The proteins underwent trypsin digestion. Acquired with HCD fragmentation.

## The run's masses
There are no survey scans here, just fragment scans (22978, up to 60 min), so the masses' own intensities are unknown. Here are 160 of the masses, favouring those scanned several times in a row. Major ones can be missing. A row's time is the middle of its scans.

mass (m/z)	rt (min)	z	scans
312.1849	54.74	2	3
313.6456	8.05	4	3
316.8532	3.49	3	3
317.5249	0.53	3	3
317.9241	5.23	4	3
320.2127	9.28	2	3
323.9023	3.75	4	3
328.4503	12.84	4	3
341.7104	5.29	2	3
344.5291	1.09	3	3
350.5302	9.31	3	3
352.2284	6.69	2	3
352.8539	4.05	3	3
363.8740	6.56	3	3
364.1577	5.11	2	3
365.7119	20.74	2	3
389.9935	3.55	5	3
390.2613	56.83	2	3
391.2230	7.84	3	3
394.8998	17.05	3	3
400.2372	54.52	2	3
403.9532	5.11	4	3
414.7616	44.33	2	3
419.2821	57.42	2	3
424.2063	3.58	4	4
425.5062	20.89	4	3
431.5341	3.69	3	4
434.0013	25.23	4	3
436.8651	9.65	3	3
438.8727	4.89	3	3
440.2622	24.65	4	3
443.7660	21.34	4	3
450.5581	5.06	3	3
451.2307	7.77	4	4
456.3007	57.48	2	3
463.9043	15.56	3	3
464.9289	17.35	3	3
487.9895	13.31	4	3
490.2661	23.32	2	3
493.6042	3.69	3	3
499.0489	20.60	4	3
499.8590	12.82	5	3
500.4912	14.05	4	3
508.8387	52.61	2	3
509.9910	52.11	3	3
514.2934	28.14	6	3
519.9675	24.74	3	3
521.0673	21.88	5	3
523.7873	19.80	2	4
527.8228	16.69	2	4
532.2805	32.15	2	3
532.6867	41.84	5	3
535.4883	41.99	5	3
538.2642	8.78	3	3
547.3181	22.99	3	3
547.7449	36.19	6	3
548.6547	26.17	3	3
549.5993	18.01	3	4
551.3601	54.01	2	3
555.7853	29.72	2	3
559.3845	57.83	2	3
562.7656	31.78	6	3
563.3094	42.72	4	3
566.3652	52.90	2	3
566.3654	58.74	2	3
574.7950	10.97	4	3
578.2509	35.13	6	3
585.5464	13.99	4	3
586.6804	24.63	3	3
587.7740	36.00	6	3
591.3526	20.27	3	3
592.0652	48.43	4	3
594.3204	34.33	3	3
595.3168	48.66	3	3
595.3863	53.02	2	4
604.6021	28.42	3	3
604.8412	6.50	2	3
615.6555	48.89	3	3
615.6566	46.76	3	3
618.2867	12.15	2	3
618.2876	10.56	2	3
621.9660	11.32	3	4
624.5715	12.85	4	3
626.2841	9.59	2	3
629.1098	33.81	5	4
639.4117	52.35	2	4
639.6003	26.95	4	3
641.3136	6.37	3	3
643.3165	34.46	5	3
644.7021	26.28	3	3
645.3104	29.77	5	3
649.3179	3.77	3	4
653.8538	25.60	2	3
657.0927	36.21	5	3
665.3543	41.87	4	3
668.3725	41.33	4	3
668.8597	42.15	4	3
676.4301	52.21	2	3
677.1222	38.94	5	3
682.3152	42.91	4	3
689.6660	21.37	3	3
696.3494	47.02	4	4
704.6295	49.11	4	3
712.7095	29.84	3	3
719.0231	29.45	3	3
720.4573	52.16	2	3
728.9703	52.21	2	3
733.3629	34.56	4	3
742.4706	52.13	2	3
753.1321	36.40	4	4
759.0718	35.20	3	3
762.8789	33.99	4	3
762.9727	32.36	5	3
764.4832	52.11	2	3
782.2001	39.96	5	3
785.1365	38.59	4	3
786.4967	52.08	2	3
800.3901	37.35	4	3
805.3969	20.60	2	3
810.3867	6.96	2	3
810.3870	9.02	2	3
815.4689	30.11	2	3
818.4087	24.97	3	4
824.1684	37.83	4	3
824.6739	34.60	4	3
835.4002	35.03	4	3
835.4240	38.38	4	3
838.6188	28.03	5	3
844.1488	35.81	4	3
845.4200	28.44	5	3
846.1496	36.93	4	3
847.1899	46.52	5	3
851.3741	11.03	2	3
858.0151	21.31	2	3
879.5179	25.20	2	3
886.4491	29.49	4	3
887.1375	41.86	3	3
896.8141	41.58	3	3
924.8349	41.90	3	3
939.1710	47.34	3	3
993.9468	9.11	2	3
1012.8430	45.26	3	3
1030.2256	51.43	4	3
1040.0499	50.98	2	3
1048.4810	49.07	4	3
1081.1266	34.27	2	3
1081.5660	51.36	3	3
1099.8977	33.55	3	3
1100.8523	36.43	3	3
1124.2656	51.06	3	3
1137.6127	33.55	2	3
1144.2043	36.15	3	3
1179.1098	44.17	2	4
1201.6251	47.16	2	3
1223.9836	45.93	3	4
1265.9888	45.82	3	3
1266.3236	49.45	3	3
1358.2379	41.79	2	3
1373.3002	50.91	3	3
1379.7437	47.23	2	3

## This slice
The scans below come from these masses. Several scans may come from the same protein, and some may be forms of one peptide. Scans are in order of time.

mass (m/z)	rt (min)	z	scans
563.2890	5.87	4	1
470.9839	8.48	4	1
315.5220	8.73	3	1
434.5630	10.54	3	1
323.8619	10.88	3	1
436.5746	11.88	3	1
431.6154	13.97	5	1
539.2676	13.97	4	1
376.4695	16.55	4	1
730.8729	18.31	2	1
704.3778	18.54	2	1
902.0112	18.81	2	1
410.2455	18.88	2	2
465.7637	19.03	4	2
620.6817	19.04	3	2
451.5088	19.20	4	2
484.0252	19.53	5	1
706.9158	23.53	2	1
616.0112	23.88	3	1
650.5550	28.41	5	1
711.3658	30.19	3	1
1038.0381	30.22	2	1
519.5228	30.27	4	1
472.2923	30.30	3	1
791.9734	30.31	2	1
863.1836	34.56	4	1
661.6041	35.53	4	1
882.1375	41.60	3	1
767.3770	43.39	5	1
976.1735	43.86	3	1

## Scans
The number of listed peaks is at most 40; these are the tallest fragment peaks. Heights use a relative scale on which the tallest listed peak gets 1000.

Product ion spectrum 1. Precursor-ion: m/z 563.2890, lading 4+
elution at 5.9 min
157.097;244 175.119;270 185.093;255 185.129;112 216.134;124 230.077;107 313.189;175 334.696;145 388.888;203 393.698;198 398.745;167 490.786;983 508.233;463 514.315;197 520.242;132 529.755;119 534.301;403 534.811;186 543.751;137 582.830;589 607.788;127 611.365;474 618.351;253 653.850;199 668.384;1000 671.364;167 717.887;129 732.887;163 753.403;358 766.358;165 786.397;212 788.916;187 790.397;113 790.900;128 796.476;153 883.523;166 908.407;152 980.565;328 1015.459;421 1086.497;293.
Proposed sequence: no reliable match

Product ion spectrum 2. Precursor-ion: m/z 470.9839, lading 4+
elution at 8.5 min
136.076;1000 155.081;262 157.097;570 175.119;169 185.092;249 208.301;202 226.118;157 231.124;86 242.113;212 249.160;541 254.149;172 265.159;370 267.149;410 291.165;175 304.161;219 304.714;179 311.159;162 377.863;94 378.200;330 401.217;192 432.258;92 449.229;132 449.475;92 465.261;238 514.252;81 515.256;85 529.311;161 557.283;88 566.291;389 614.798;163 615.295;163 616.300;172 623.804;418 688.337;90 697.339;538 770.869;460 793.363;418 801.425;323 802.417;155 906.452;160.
Proposed sequence: SPGVFFDSDKGKTHSSGK
Match confidence: 99%
Next best: none
Peak assignments:
155.081 internal-PG
157.097 a2
185.092 b2
242.113 b3
254.149 internal-PGV
291.165 y3
377.863 y11+++
378.200 y4
401.217 y8++
449.229 y17++++
465.261 y9++
514.252 y14+++
515.256 y5
557.283 y11-H2O++
566.291 y11++
614.798 y12-H2O++
615.295 y12-NH3++
616.300 y6
623.804 y12++
688.337 y13-H2O++
697.339 y13++
770.869 y14++
801.425 y8

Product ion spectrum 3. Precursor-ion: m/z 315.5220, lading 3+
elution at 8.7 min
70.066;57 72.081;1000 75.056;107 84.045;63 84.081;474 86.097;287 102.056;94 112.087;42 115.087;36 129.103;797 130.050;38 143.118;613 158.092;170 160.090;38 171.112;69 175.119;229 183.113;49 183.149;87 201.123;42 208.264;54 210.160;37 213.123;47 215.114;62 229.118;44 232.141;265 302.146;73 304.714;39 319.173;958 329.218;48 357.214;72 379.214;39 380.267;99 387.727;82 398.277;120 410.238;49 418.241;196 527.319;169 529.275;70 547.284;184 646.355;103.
Proposed sequence: GIKVEVSGR
Match confidence: 99%
Next best: none
Peak assignments:
72.081 immonium V
84.045 immonium E-H2O
84.081 immonium K-NH3
86.097 immonium L/I
102.056 immonium E
112.087 immonium R-NH3
143.118 a2
158.092 y1-NH3
160.090 y3++
171.112 b2
175.119 y1
201.123 internal-VE-CO
215.114 y2-NH3
229.118 internal-VE
232.141 y2
302.146 y3-NH3
319.173 y3
357.214 b7++
379.214 y7-NH3++
380.267 b4-H2O
387.727 y7++
398.277 b4
418.241 y4
527.319 b5
529.275 y5-H2O
547.284 y5
646.355 y6

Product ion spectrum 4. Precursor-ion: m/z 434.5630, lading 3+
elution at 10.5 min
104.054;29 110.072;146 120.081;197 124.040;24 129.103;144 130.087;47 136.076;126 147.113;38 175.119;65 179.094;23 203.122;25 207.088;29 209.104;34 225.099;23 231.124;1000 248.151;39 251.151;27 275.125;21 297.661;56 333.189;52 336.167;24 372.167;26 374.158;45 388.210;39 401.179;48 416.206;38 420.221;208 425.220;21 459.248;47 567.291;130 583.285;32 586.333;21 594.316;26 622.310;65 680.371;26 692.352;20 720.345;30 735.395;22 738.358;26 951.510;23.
Proposed sequence: IHHAYLFSGTR
Match confidence: 99%
Next best: none
Peak assignments:
110.072 immonium H
120.081 immonium F
136.076 immonium Y
175.119 y1
251.151 b2
333.189 y3
372.167 internal-HAY
388.210 b3
420.221 y4
459.248 b4
567.291 y5
594.316 a5
622.310 b5
680.371 y6
735.395 b6

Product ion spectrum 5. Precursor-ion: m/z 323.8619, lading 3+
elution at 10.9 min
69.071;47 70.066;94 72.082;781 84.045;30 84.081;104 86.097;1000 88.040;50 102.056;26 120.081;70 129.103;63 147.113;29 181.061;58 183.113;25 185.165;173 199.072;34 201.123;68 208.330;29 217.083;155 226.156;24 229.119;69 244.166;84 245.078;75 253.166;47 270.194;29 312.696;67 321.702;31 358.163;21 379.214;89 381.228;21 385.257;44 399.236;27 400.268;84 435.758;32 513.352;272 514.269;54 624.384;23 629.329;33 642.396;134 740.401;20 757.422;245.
Proposed sequence: VIDELRPK
Match confidence: 99%
Next best: none
Peak assignments:
70.066 immonium P
72.082 immonium V
84.045 immonium E-H2O
84.081 immonium K-NH3
86.097 immonium L/I
88.040 immonium D
102.056 immonium E
129.103 y1-H2O
147.113 y1
185.165 a2
201.123 internal-ID-CO
217.083 internal-DE-CO
226.156 y2-H2O
229.119 internal-ID
244.166 y2
245.078 internal-DE
270.194 internal-LR
312.696 y5-H2O++
321.702 y5++
358.163 internal-IDE
379.214 y6++
381.228 internal-ELR-H2O
399.236 internal-ELR
400.268 y3
435.758 y7++
513.352 y4
624.384 y5-H2O
642.396 y5
740.401 y6-NH3
757.422 y6

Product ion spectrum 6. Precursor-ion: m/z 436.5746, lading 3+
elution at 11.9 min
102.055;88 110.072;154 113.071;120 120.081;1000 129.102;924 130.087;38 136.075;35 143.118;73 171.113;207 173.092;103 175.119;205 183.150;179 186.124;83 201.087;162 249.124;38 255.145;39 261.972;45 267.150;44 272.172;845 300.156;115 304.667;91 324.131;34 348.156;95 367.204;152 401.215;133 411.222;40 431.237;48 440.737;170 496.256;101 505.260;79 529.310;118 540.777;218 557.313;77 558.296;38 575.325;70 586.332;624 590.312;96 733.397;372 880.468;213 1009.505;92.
Proposed sequence: KVAEFFGKEPR
Match confidence: 99%
Next best: none
Peak assignments:
102.055 immonium E
120.081 immonium F
143.118 internal-VA-CO
171.113 internal-VA
173.092 internal-AE-CO
175.119 y1
186.124 internal-GK
201.087 internal-AE
255.145 y2-NH3
272.172 y2
300.156 internal-VAE
348.156 internal-AEF
367.204 y6++
401.215 y3
411.222 b4-NH3
440.737 y7++
496.256 y8-H2O++
505.260 y8++
529.310 y4
540.777 y9++
557.313 b5-H2O
558.296 b5-NH3
575.325 b5
586.332 y5
590.312 y10++
733.397 y6
880.468 y7
1009.505 y8

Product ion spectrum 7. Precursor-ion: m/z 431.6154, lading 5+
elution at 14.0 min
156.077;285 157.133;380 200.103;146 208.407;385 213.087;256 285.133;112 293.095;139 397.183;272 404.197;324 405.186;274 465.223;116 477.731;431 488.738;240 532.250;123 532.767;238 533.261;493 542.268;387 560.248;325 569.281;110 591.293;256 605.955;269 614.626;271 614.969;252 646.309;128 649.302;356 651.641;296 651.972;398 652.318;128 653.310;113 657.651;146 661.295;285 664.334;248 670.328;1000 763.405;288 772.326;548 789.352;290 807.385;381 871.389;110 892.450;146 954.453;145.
Proposed sequence: LAQERYPDVQFHQTREH
Match confidence: 99%
Next best: none
Peak assignments:
156.077 y1
157.133 a2
404.197 y6++
465.223 y11+++
477.731 y7++
532.250 internal-RYPD
542.268 y4
591.293 y9++
614.626 y14+++
652.318 y5-H2O
670.328 y5
807.385 y6
954.453 y7

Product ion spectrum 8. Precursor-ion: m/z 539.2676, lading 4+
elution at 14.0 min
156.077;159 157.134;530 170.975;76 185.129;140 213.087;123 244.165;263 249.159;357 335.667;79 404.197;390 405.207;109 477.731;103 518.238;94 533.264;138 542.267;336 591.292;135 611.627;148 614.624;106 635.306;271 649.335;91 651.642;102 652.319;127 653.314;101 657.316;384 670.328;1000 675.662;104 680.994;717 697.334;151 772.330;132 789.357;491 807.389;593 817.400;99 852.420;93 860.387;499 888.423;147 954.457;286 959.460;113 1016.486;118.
The same neutral mass as scan 7, in a different charge state and at about the same time. Shared peaks include scan 7's y4, y5, y6, y6++, y7, y7++, y9++ and y14+++.
Proposed sequence: LAQERYPDVQFHQTREH
Match confidence: 99%
Next best: none
Peak assignments:
156.077 y1
157.134 a2
185.129 b2
213.087 internal-PD
335.667 y5++
404.197 y6++
477.731 y7++
542.267 y4
591.292 y9++
614.624 y14+++
652.319 y5-H2O
657.316 y15+++
670.328 y5
680.994 y16+++
697.334 y11++
807.389 y6
954.457 y7

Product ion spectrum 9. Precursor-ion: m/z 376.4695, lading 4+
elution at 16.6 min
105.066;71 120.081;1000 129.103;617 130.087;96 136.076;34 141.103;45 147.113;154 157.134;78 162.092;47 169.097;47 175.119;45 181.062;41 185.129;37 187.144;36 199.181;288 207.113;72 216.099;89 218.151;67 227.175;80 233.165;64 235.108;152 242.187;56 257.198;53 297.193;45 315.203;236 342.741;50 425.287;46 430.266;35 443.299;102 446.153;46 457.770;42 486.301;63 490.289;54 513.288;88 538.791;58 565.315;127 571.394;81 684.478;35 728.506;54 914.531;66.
Proposed sequence: LLFSQDDIKKPAK
Match confidence: 99%
Next best: none
Peak assignments:
120.081 immonium F
129.103 y1-H2O
130.087 y1-NH3
141.103 internal-PA-CO
147.113 y1
169.097 internal-PA
199.181 a2
207.113 internal-FS-CO
216.099 internal-SQ
218.151 y2
227.175 b2
235.108 internal-FS
242.187 internal-IK
257.198 internal-KK
297.193 y3-H2O
315.203 y3
342.741 y6++
425.287 y4-H2O
443.299 y4
446.153 internal-SQDD
457.770 y8++
513.288 y9-NH3++
565.315 y10++
571.394 y5
684.478 y6
914.531 y8

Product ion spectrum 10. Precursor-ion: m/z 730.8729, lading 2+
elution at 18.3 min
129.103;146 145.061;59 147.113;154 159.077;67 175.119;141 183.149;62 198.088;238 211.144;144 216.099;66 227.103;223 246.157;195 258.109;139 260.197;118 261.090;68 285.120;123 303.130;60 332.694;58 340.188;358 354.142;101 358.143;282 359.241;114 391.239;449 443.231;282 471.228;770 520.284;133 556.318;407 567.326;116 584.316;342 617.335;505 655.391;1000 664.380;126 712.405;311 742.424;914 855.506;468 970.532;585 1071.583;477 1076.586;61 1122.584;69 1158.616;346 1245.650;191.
Proposed sequence: GSASSTDLSPQAIAR
Match confidence: 99%
Next best: none
Peak assignments:
145.061 b2
159.077 internal-SA
175.119 y1
198.088 b3-H2O
216.099 b3
246.157 y2
285.120 b4-H2O
303.130 b4
359.241 y3
655.391 y6
742.424 y7
855.506 y8
970.532 y9
1071.583 y10
1158.616 y11
1245.650 y12

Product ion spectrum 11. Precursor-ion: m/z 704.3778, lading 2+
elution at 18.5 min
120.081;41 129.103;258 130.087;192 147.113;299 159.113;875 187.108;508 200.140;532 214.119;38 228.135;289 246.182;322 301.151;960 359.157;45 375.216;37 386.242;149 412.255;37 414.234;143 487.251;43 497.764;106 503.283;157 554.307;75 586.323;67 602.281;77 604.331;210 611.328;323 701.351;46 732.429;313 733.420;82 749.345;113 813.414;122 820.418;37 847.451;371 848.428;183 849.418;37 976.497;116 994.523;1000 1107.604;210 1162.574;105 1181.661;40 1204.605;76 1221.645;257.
Proposed sequence: SVNIFDKTGAEVK
Match confidence: 99%
Next best: none
Peak assignments:
120.081 immonium F
129.103 y1-H2O
130.087 y1-NH3
147.113 y1
159.113 a2
187.108 b2
200.140 internal-NI-CO
214.119 internal-VN
228.135 internal-NI
246.182 y2
301.151 b3
359.157 internal-TGAE
386.242 a4
414.234 b4
497.764 y9++
503.283 y5
554.307 y10++
586.323 y6-H2O
604.331 y6
611.328 y11++
732.429 y7
847.451 y8
994.523 y9
1107.604 y10
1162.574 b11
1221.645 y11

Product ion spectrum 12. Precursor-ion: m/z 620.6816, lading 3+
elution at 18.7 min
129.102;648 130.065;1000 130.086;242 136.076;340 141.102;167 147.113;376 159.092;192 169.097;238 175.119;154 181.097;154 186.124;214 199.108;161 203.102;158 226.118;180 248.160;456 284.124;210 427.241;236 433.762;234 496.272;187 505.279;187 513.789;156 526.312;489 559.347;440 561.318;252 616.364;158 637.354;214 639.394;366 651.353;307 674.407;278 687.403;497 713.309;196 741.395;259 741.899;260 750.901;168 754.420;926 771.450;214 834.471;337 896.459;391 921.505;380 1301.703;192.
Proposed sequence: GRNVVLDK(+57.02)SFGAPTITK
Match confidence: 90%
Next best: none
Peak assignments:
129.102 y1-H2O
130.086 y1-NH3
141.102 internal-AP-CO
147.113 y1
169.097 internal-AP
181.097 internal-PT-H2O
199.108 internal-PT
226.118 internal-GAP
248.160 y2
427.241 b4
505.279 b9-NH3++
513.789 b9++
526.312 b5
559.347 y5
639.394 b6
651.353 b12++
687.403 y7
741.395 b14-H2O++
741.899 b14-H2O++ iso1
754.420 b7
834.471 y8
921.505 y9
1301.703 b12

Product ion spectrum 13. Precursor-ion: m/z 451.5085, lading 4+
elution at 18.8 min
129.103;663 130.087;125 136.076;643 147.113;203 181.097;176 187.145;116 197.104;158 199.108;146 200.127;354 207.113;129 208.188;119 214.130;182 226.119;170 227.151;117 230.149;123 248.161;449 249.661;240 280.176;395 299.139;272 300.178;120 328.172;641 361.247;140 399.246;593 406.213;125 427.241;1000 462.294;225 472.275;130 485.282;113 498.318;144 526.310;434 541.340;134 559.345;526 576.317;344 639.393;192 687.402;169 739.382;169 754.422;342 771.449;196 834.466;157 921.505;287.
Compared with scan 12, this peptide measures about 57.02 Da lighter. Shared peaks include that scan's b6, b7, y1, y2, y5, y7, y8 and y9. Shifted by that mass, divided by the ion's charge: that scan's b9++ to 485.282.
Proposed sequence: GRNVVLDKSFGAPTITK
Match confidence: 99%
Next best: none
Peak assignments:
129.103 y1-H2O
130.087 y1-NH3
147.113 y1
181.097 internal-PT-H2O
197.104 b2-NH3
199.108 internal-PT
214.130 b2
226.119 internal-GAP
230.149 y2-H2O
248.161 y2
280.176 y5++
300.178 a3
328.172 b3
361.247 y3
399.246 a4
427.241 b4
462.294 y4
485.282 b9++
498.318 a5
526.310 b5
541.340 y5-H2O
559.345 y5
639.393 b6
687.402 y7
754.422 b7
834.466 y8
921.505 y9

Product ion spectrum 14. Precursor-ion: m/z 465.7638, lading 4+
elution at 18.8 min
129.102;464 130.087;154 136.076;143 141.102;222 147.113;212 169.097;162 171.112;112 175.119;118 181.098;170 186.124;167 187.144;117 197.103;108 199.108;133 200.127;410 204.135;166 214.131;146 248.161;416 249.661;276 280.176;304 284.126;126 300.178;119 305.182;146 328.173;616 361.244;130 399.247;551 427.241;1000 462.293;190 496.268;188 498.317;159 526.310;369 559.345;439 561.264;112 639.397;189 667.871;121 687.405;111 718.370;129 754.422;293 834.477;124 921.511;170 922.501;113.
Same neutral mass as scan 12, in a different charge state and at about the same time. Shared peaks include scan 12's b6, b7, y1, y2, y5, y7, y8 and y9.
Proposed sequence: GRNVVLDK(+57.02)SFGAPTITK
Match confidence: 85%
Next best: none
Peak assignments:
129.102 y1-H2O
130.087 y1-NH3
141.102 internal-AP-CO
147.113 y1
169.097 internal-AP
171.112 internal-PT-CO
181.098 internal-PT-H2O
197.103 b2-NH3
199.108 internal-PT
214.131 b2
248.161 y2
280.176 y5++
300.178 a3
328.173 b3
361.244 y3
399.247 a4
427.241 b4
462.293 y4
498.317 a5
526.310 b5
559.345 y5
639.397 b6
667.871 y12++
687.405 y7
754.422 b7
834.477 y8
921.511 y9

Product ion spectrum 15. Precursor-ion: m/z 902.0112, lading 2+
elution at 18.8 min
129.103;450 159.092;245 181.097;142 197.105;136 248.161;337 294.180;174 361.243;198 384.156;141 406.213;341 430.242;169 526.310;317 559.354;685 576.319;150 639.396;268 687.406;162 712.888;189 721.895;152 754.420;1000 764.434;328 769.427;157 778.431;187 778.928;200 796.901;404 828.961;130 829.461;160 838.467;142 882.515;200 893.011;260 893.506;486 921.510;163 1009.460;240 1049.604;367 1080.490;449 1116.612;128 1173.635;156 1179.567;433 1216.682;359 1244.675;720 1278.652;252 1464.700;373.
The same neutral mass as scan 13, in a different charge state and at about the same time. Recurring here: scan 13's b5, b6, b7, y2, y3, y5, y7 and y9.
Proposed sequence: GRNVVLDKSFGAPTITK
Match confidence: 99%
Next best: none
Peak assignments:
129.103 y1-H2O
197.105 b2-NH3
248.161 y2
361.243 y3
526.310 b5
559.354 y5
639.396 b6
687.406 y7
712.888 b14-H2O++
721.895 b14++
754.420 b7
769.427 b15-H2O++
778.431 b15++
778.928 b15++ iso1
828.961 b16++
829.461 b16++ iso1
882.515 b8
893.011 parent-H2O++
893.506 parent-NH3++
921.510 y9
1049.604 y10
1116.612 b10
1173.635 b11
1216.682 a12
1244.675 b12
Probable co-eluting peptide: LVKGEVVASTFDEPASR [z=2] - y4 430.242, y9 1009.460, y10 1080.490, y11 1179.567, y14 1464.700

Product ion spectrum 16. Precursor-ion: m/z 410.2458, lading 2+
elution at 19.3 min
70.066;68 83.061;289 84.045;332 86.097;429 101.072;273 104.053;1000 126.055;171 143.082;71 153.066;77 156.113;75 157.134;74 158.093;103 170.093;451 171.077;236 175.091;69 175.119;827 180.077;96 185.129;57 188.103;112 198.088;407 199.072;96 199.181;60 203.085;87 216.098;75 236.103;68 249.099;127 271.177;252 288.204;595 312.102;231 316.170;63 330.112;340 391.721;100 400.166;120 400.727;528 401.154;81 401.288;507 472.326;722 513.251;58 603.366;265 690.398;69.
Proposed sequence: no confident match

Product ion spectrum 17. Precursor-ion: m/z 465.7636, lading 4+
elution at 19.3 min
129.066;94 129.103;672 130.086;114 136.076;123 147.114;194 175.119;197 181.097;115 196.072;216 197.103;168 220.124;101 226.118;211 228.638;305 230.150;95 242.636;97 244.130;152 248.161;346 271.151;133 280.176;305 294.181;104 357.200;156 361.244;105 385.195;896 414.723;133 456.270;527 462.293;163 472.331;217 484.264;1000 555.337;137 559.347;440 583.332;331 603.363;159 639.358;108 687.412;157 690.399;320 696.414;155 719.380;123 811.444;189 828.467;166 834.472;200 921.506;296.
Same precursor as scan 14. A modification may sit on another residue here, which would move the fragments between the two sites. Recurring here: that scan's y1, y2, y3, y4, y5, y5++, y8 and y9.
Proposed sequence: (+57.02)-GRNVVLDKSFGAPTITK
Match confidence: 75%
Next best: none
Peak assignments:
129.066 internal-GA
129.103 y1-H2O
130.086 y1-NH3
147.114 y1
226.118 internal-GAP
230.150 y2-H2O
242.636 b4++
244.130 internal-DK
248.161 y2
271.151 b2
280.176 y5++
357.200 a3
361.244 y3
385.195 b3
456.270 a4
462.293 y4
484.264 b4
555.337 a5
559.347 y5
583.332 b5
639.358 y12++
696.414 b6
811.444 b7
834.472 y8
921.506 y9

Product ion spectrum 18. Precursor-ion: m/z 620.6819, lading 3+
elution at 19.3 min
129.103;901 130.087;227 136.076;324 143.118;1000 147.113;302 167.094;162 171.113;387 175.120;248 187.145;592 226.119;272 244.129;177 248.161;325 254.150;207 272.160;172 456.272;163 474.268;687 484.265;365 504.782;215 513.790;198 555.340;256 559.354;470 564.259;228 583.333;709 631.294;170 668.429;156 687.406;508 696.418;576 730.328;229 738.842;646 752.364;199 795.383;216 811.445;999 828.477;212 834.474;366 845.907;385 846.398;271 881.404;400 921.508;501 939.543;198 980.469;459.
Same precursor as scan 12. A modification may sit on another residue here, which would move the fragments between the two sites. Shared peaks include that scan's b9++, y1, y2, y7, y8 and y9.
Proposed sequence: (+57.02)-GRNVVLDKSFGAPTITK
Match confidence: 60%
Next best: none
Peak assignments:
129.103 y1-H2O
130.087 y1-NH3
147.113 y1
226.119 internal-GAP
248.161 y2
456.272 a4
484.265 b4
504.782 b9-H2O++
513.790 b9++
555.340 a5
583.333 b5
687.406 y7
696.418 b6
811.445 b7
834.474 y8
921.508 y9
939.543 b8

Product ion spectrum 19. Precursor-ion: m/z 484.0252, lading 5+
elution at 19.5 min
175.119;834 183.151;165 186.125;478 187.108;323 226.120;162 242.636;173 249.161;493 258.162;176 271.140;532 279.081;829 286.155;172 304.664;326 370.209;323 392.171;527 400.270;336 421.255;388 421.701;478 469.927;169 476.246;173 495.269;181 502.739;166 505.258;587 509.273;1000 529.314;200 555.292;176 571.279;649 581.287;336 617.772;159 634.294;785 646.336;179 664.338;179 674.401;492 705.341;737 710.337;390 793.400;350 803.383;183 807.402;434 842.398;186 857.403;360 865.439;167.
Proposed sequence: C(+57.02)WHYTQDVGKVAEHAEIC(+57.02)GR
Match confidence: 90%
Next best: none
Peak assignments:
175.119 y1
392.171 y3
421.701 y7++
505.258 y4
571.279 y10++
634.294 y5
705.341 y6
842.398 y7

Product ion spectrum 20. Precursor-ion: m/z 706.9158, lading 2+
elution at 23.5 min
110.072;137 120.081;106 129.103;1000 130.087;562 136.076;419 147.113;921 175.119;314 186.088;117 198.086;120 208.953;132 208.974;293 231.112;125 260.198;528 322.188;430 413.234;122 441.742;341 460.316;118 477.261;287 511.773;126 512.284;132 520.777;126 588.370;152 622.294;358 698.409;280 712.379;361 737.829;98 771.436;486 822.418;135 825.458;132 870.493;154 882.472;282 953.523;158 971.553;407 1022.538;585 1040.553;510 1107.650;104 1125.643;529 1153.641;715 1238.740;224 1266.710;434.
Proposed sequence: NRQIAEIGASLIK
Match confidence: 99%
Next best: none
Peak assignments:
129.103 y1-H2O
130.087 y1-NH3
147.113 y1
260.198 y2
413.234 b7++
441.742 b8++
460.316 y4
477.261 b9++
511.773 b10-H2O++
512.284 b4
520.777 b10++
588.370 y6
698.409 parent-NH3++
712.379 b6
825.458 b7
882.472 b8
953.523 b9
1022.538 b10-H2O
1040.553 b10
1125.643 y11-NH3
1153.641 b11
1266.710 b12

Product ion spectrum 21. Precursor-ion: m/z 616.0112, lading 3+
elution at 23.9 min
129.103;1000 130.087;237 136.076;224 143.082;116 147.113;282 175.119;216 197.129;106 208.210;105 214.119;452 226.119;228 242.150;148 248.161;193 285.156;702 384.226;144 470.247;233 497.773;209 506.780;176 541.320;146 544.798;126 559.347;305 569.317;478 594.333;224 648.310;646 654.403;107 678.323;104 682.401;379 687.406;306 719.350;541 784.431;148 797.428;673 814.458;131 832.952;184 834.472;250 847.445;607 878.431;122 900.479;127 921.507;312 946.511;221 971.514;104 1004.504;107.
Relative to scan 12, the neutral mass is about 14.01 Da lighter. Shared peaks include scan 12's y1, y2, y5, y7, y8 and y9. Moved by the same mass, divided by the ion's charge: that scan's b9++ to 506.780.
Proposed sequence: (+43.01)-GRNVVLDKSFGAPTITK
Match confidence: 65%
Next best: none
Peak assignments:
129.103 y1-H2O
130.087 y1-NH3
147.113 y1
214.119 internal-NV
226.119 internal-GAP
248.161 y2
470.247 b4
497.773 b9-H2O++
506.780 b9++
541.320 a5
559.347 y5
569.317 b5
654.403 a6
682.401 b6
687.406 y7
797.428 b7
834.472 y8
921.507 y9

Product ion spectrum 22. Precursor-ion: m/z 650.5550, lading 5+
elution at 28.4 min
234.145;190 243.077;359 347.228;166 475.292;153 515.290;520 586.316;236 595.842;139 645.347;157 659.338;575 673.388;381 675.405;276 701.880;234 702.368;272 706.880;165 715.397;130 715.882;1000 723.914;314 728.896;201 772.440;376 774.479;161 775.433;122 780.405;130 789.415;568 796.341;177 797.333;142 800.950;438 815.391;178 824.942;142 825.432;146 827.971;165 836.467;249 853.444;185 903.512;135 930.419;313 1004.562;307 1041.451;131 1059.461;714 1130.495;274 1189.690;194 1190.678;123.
Proposed sequence: AGLGHEHKPVGSFLFAGPTGVGKTEVTVQLSK
Match confidence: 90%
Next best: none
Peak assignments:
234.145 y2
347.228 y3
475.292 y4
515.290 y15+++
659.338 b13++
673.388 y13++
675.405 y6
706.880 b14-H2O++
715.397 y14-NH3++
715.882 b14++
723.914 y14++
772.440 y15++
774.479 y7
780.405 b15-H2O++
789.415 b15++
800.950 y16++
824.942 b16++
836.467 y17++
853.444 b17++
903.512 y8
1004.562 y9
1189.690 y11

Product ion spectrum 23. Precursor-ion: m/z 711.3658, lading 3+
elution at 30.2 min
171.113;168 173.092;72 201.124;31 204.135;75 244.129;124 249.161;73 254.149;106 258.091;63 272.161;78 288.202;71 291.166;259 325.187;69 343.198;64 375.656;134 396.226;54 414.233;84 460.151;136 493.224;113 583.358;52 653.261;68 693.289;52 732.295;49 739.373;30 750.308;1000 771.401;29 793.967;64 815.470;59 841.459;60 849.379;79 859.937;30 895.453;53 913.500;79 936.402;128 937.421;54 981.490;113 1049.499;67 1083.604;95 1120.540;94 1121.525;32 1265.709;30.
Proposed sequence: none found

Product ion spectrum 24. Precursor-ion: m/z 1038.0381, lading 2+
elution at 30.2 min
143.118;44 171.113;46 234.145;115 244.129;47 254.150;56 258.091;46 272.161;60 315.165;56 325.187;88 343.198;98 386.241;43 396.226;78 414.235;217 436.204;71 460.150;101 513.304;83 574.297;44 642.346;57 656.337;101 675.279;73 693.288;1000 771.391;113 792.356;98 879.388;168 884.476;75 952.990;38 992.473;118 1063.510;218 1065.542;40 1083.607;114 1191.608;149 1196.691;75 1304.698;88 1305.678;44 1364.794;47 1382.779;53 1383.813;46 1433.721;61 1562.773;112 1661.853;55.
Proposed sequence: AVTAAVEELKALSVPC(+57.02)SDSK
Match confidence: 99%
Next best: none
Peak assignments:
143.118 a2
171.113 b2
234.145 y2
244.129 internal-TAA
254.150 b3-H2O
258.091 internal-PC(+57.02)
272.161 b3
325.187 b4-H2O
343.198 b4
386.241 a5
396.226 b5-H2O
414.235 b5
436.204 y4
460.150 internal-PC(+57.02)SD
513.304 b6
642.346 b7
675.279 y6-H2O
693.288 y6
771.391 b8
792.356 y7
879.388 y8
884.476 b9
952.990 y18++
992.473 y9
1063.510 y10
1083.607 b11
1191.608 y11
1196.691 b12
1304.698 y12
1382.779 b14
1433.721 y13
1562.773 y14
1661.853 y15

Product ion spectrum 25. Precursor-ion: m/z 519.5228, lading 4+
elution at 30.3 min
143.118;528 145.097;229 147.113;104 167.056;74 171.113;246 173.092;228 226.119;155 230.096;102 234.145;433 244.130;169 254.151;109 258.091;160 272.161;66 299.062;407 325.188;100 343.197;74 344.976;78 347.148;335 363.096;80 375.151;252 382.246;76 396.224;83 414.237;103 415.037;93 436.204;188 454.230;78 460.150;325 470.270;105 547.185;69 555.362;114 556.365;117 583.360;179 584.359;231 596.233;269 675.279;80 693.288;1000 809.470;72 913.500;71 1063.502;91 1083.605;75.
The same neutral mass as scan 24, at another charge and at about the same time. Recurring here: that scan's b3, b4, b5, b11, y2, y4, y6 and y10.
Proposed sequence: AVTAAVEELKALSVPC(+57.02)SDSK
Match confidence: 99%
Next best: none
Peak assignments:
143.118 a2
145.097 internal-TA-CO
147.113 y1
171.113 b2
173.092 internal-TA
226.119 internal-TAA-H2O
230.096 internal-PC(+57.02)-CO
234.145 y2
244.130 internal-TAA
254.151 b3-H2O
258.091 internal-PC(+57.02)
272.161 b3
325.188 b4-H2O
343.197 b4
347.148 y6++
363.096 internal-C(+57.02)SD
396.224 b5-H2O
414.237 b5
436.204 y4
460.150 internal-PC(+57.02)SD
547.185 internal-PC(+57.02)SDS
596.233 y5
675.279 y6-H2O
693.288 y6
1063.502 y10
1083.605 b11

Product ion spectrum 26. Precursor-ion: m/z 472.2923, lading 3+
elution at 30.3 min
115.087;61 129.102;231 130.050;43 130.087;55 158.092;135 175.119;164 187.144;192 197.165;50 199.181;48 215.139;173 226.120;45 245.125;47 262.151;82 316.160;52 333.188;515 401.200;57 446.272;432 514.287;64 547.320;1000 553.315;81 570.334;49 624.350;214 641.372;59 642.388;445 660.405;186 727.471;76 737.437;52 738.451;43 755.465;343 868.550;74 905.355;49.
Proposed sequence: KLLTGELLTLASR
Match confidence: 99%
Next best: none
Peak assignments:
158.092 y1-NH3
175.119 y1
187.144 internal-LT-CO
215.139 internal-LT
245.125 y2-NH3
262.151 y2
316.160 y3-NH3
333.188 y3
401.200 internal-LTGE
446.272 y4
547.320 y5
642.388 b6
660.405 y6
727.471 a7
755.465 b7
868.550 b8

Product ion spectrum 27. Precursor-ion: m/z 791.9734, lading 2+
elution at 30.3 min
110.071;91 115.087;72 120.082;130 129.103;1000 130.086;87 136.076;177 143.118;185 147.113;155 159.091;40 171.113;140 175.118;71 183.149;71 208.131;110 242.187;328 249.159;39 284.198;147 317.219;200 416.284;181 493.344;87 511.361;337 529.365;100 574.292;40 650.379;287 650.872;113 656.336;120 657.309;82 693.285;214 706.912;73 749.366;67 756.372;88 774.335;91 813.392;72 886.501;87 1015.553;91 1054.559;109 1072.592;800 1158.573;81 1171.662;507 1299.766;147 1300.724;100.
Proposed sequence: GIIKVGEEVEIVGIK
Match confidence: 99%
Next best: none
Peak assignments:
129.103 y1-H2O
130.086 y1-NH3
143.118 a2
147.113 y1
171.113 b2
242.187 y2-H2O
284.198 b3
317.219 y3
416.284 y4
493.344 b5-H2O
511.361 b5
529.365 y5
650.379 y12++
706.912 y13++
1015.553 y9
1054.559 b10
1072.592 y10
1171.662 y11
1299.766 y12

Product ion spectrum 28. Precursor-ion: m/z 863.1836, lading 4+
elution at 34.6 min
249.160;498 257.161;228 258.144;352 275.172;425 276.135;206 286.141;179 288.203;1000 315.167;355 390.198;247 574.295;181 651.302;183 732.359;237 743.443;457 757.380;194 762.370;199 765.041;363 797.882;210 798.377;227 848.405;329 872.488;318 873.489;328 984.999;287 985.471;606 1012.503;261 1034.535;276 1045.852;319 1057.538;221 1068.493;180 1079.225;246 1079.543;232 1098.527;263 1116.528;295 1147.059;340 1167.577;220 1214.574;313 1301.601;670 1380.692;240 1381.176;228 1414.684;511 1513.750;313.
Proposed sequence: SQVTFQYDDGKIVGIDAVVLSTQHSEEIDQK
Match confidence: 90%
Next best: none
Peak assignments:
257.161 y2-H2O
258.144 y2-NH3
275.172 y2
276.135 internal-FQ
286.141 internal-GID
315.167 b3
390.198 y3
651.302 y11++
732.359 b13-H2O++
757.380 y13++
848.405 y7
984.999 y18++
985.471 y8
1034.535 y19++
1045.852 y28+++
1214.574 y10
1301.601 y11
1414.684 y12
1513.750 y13

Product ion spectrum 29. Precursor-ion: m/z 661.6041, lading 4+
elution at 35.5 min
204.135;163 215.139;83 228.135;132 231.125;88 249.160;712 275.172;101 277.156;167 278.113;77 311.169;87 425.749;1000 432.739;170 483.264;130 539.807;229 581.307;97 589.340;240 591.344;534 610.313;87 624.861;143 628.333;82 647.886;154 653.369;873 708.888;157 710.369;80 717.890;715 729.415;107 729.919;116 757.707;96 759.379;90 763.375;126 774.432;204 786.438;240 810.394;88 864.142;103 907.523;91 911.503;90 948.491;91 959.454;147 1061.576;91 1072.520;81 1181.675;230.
Proposed sequence: EKVEAAMAELNYIPNRVAQQLAGK
Match confidence: 90%
Next best: none
Peak assignments:
204.135 y2
275.172 y3
591.344 y11++
628.333 b6
647.886 y12++
729.415 y13++
729.919 y13++ iso1
759.379 b7
786.438 y14++
959.454 b9
1181.675 y11

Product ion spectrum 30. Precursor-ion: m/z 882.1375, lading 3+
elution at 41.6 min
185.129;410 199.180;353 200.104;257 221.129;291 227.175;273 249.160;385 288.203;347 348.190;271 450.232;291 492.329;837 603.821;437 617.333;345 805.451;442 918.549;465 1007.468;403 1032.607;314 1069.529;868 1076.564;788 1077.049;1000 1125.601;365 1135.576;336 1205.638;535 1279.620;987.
Proposed sequence: KIIHPMGEIDAMEFLINKLAMTK selected as M+1
Match confidence: 50%
Next best: KIIHPMGEIDAMEFLIN(+0.98)KLAMTK, probability 10%
The extra dalton could be deamidation or an isotope peak.
Peak assignments for the first candidate:
450.232 y4
492.329 b4
805.451 y7
918.549 y8
1076.564 y19++
1205.638 b11

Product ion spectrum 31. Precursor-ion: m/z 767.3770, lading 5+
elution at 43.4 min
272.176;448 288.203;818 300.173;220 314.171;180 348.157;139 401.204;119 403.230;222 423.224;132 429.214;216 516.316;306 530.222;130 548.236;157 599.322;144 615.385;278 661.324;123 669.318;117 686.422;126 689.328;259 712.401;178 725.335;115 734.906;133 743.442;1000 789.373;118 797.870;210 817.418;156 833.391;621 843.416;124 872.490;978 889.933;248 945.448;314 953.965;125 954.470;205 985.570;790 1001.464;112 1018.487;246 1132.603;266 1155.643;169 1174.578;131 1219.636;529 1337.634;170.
Proposed sequence: WLELGLTDEEKQNQLEQLAEQYDELKHEFEK
Match confidence: 90%
Next best: none
Peak assignments:
272.176 a2
300.173 b2
423.224 y3
429.214 b3
599.322 b5
669.318 y10++
689.328 y5
712.401 b6
789.373 y12-NH3++
797.870 y12++
817.418 y6
833.391 y13++
889.933 y14++
945.448 y15-NH3++
953.965 y15++
954.470 y15++ iso1
1018.487 y16++
1174.578 y9
1337.634 y10
Probable co-eluting peptide: AEISM(+15.99)LEGAVLDIR [z=2] - y2 288.203, b3 314.171, b4 401.204, y3 403.230, y4 516.316, b5 548.236, y5 615.385, b6 661.324, y6 686.422, y7 743.442, y8 872.490, y9 985.570, y10 1132.603, y11 1219.636

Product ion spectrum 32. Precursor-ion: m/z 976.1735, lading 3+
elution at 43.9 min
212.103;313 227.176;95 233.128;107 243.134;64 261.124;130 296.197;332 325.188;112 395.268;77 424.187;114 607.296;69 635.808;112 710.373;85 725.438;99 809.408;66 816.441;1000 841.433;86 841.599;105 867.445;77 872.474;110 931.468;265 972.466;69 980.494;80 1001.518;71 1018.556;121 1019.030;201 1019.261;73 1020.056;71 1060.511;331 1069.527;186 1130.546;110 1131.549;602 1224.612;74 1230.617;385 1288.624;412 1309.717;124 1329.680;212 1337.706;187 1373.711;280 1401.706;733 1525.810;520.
Proposed sequence: NLDRLLM(+15.99)EETGIPVVVAEDPLTC(+57.02)VAR
Match confidence: 90%
Next best: none
Peak assignments:
227.176 internal-LL
296.197 internal-PVV
395.268 internal-PVVV
607.296 b10-H2O++
635.808 b11-H2O++
725.438 b6
816.441 y7
872.474 b7
931.468 y8
1001.518 b8
1019.030 y19-H2O++
1060.511 y9
1130.546 b9
1131.549 y10
1230.617 y11
1288.624 b11
1329.680 y12
1337.706 b12-CH4SO
1373.711 a12
1401.706 b12
1525.810 y14

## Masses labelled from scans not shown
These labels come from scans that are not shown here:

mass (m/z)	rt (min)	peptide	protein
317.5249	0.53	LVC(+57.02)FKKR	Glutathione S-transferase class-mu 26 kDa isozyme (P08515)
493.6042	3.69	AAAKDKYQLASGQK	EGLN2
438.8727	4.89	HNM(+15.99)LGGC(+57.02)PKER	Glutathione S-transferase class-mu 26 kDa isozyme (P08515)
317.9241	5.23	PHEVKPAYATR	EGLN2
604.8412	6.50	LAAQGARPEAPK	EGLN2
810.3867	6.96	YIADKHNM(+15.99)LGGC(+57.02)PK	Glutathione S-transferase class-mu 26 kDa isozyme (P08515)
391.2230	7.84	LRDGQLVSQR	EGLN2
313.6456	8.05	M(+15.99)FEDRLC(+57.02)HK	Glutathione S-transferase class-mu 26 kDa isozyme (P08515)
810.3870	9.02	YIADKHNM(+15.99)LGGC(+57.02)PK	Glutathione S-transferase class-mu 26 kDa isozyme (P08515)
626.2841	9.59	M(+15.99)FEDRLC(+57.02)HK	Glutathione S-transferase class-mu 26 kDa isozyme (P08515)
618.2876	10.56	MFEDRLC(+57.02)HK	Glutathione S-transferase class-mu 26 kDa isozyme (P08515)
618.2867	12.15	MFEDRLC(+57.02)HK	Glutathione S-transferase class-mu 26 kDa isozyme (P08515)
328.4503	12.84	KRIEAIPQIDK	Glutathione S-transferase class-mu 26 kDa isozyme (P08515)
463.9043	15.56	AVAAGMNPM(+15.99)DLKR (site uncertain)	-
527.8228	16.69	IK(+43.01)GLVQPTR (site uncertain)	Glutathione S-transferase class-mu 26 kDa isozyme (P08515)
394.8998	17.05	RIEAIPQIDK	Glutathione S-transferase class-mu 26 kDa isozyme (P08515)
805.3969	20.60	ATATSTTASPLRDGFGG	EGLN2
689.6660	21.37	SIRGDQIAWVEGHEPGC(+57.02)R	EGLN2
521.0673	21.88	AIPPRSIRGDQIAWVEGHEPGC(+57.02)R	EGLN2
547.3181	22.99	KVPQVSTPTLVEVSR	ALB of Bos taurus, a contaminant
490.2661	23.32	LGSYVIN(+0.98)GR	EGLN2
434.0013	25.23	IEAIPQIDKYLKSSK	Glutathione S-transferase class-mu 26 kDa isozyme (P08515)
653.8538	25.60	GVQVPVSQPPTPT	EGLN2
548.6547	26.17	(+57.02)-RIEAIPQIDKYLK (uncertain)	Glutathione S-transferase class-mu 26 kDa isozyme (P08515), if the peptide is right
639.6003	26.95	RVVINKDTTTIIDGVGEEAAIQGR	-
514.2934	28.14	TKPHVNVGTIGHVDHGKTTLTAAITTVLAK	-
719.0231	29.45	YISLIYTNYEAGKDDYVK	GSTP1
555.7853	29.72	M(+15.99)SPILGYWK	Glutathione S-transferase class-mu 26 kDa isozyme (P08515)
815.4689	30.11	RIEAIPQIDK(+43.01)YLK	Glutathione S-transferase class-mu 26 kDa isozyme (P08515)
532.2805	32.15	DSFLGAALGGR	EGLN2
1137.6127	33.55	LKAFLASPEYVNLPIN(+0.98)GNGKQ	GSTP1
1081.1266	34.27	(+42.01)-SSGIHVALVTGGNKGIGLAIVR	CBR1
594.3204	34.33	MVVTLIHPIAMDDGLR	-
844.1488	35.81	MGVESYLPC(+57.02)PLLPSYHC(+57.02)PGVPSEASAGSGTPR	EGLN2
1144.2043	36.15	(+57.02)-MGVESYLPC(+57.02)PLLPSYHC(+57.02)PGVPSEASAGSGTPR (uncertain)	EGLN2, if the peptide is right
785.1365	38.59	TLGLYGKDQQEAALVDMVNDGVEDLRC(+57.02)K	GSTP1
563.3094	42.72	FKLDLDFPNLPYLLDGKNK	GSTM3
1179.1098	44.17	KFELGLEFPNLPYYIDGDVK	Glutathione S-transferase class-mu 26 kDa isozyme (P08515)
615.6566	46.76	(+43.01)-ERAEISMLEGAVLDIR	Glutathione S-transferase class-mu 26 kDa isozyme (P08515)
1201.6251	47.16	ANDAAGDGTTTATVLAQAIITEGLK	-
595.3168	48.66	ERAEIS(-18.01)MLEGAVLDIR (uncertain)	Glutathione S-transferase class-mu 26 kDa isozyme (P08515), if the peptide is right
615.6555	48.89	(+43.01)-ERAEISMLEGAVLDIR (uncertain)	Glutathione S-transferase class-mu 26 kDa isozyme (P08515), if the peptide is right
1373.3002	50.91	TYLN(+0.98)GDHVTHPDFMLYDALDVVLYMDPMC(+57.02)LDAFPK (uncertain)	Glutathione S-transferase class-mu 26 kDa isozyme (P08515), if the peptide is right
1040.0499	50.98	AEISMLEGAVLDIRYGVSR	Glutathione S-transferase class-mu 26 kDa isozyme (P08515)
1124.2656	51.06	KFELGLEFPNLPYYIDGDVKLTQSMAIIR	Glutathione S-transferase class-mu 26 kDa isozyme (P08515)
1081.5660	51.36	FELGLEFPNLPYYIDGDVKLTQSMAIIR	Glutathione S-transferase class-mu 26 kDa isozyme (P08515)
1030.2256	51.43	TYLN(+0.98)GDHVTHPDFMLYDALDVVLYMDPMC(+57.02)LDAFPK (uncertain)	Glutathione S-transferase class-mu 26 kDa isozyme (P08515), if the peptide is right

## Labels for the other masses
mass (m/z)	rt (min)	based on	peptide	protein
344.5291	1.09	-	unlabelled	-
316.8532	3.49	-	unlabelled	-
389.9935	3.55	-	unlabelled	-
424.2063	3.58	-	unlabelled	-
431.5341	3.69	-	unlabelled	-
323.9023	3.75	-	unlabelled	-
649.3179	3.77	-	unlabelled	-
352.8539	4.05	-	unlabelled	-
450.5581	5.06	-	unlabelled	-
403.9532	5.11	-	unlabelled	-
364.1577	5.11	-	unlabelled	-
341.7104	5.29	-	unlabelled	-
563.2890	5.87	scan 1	unlabelled	-
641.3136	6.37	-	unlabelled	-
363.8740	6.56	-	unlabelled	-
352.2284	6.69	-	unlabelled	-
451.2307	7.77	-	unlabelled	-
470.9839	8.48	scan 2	SPGVFFDSDKGKTHSSGK	-
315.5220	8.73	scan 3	GIKVEVSGR	-
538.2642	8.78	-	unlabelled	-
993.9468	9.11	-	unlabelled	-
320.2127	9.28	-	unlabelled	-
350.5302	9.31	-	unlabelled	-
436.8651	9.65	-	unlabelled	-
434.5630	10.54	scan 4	IHHAYLFSGTR	-
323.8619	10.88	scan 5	VIDELRPK	-
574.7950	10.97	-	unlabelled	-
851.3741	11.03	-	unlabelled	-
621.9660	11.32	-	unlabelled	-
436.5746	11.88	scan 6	KVAEFFGKEPR	-
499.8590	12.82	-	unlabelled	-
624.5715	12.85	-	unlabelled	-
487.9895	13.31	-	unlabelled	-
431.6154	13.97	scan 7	LAQERYPDVQFHQTREH	-
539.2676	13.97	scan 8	LAQERYPDVQFHQTREH	-
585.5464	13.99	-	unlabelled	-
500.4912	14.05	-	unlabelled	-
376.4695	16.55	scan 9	LLFSQDDIKKPAK	-
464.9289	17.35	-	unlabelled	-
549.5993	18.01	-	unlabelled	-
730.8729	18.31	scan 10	GSASSTDLSPQAIAR	-
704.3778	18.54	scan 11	SVNIFDKTGAEVK	-
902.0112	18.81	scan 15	GRNVVLDKSFGAPTITK	-
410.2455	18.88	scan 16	unlabelled	-
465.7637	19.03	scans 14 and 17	GRNVVLDK(+57.02)SFGAPTITK	-
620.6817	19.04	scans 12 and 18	GRNVVLDK(+57.02)SFGAPTITK	-
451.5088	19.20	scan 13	GRNVVLDKSFGAPTITK	-
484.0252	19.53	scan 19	C(+57.02)WHYTQDVGKVAEHAEIC(+57.02)GR	-
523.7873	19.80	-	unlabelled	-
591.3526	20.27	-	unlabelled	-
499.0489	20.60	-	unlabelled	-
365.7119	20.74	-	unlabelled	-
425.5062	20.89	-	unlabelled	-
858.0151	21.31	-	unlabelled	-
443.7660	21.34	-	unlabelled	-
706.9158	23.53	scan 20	NRQIAEIGASLIK	-
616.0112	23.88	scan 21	(+43.01)-GRNVVLDKSFGAPTITK (uncertain)	-
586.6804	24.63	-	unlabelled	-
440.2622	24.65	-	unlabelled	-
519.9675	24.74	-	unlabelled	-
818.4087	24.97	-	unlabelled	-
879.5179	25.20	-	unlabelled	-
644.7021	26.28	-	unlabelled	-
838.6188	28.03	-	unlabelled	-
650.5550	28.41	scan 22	AGLGHEHKPVGSFLFAGPTGVGKTEVTVQLSK	-
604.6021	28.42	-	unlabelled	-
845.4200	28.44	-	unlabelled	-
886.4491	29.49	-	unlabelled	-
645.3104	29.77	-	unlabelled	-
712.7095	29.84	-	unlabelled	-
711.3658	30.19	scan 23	unlabelled	-
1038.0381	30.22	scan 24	AVTAAVEELKALSVPC(+57.02)SDSK	-
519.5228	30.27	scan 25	AVTAAVEELKALSVPC(+57.02)SDSK	-
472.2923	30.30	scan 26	KLLTGELLTLASR	-
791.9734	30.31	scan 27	GIIKVGEEVEIVGIK	-
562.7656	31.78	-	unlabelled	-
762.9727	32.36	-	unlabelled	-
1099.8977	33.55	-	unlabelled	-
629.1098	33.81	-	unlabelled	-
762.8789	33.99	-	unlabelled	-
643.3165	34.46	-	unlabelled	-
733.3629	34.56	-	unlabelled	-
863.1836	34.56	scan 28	SQVTFQYDDGKIVGIDAVVLSTQHSEEIDQK	-
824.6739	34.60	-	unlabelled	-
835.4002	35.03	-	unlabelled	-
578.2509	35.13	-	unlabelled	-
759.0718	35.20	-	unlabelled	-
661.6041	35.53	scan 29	EKVEAAMAELNYIPNRVAQQLAGK	-
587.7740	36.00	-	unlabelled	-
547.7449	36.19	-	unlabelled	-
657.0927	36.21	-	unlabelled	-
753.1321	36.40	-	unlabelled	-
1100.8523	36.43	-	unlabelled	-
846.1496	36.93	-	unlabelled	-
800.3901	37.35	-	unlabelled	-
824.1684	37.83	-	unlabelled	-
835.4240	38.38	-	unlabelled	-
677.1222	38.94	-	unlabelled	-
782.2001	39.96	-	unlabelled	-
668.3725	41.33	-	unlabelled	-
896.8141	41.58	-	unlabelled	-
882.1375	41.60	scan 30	KIIHPMGEIDAMEFLINKLAMTK selected as M+1 (uncertain)	-
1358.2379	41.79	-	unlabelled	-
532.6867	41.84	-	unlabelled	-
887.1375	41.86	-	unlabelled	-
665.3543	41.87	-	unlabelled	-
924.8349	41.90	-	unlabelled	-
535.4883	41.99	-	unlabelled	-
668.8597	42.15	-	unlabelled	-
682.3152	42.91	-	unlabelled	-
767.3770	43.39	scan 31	WLELGLTDEEKQNQLEQLAEQYDELKHEFEK	-
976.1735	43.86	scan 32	NLDRLLM(+15.99)EETGIPVVVAEDPLTC(+57.02)VAR	-
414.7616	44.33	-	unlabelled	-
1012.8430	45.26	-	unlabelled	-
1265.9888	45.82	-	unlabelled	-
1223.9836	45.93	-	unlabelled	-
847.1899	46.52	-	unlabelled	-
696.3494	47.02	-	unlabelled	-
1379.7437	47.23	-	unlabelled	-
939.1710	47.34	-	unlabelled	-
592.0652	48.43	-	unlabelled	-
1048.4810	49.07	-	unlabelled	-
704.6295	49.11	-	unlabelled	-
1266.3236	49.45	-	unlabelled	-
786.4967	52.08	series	probably a PEG-type polymer or detergent, in a series 44.026 Da apart in neutral mass	-
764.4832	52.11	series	probably a PEG-type polymer or detergent, in a series 44.026 Da apart in neutral mass	-
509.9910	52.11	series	probably a PEG-type polymer or detergent, in a series 44.026 Da apart in neutral mass	-
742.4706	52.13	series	probably a PEG-type polymer or detergent, in a series 44.026 Da apart in neutral mass	-
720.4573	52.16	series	probably a PEG-type polymer or detergent, in a series 44.026 Da apart in neutral mass	-
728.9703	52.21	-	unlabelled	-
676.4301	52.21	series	probably a PEG-type polymer or detergent, in a series 44.026 Da apart in neutral mass	-
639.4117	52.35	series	probably a PEG-type polymer or detergent, in a series 44.026 Da apart in neutral mass	-
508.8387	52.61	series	probably a PEG-type polymer or detergent, in a series 44.026 Da apart in neutral mass	-
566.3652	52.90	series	probably a PEG-type polymer or detergent, in a series 44.026 Da apart in neutral mass	-
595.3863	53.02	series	probably a PEG-type polymer or detergent, in a series 44.026 Da apart in neutral mass	-
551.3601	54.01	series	probably a PEG-type polymer or detergent, in a series 44.026 Da apart in neutral mass	-
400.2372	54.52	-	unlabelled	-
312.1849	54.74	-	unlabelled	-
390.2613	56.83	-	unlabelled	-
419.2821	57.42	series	probably a PEG-type polymer or detergent, in a series 44.026 Da apart in neutral mass	-
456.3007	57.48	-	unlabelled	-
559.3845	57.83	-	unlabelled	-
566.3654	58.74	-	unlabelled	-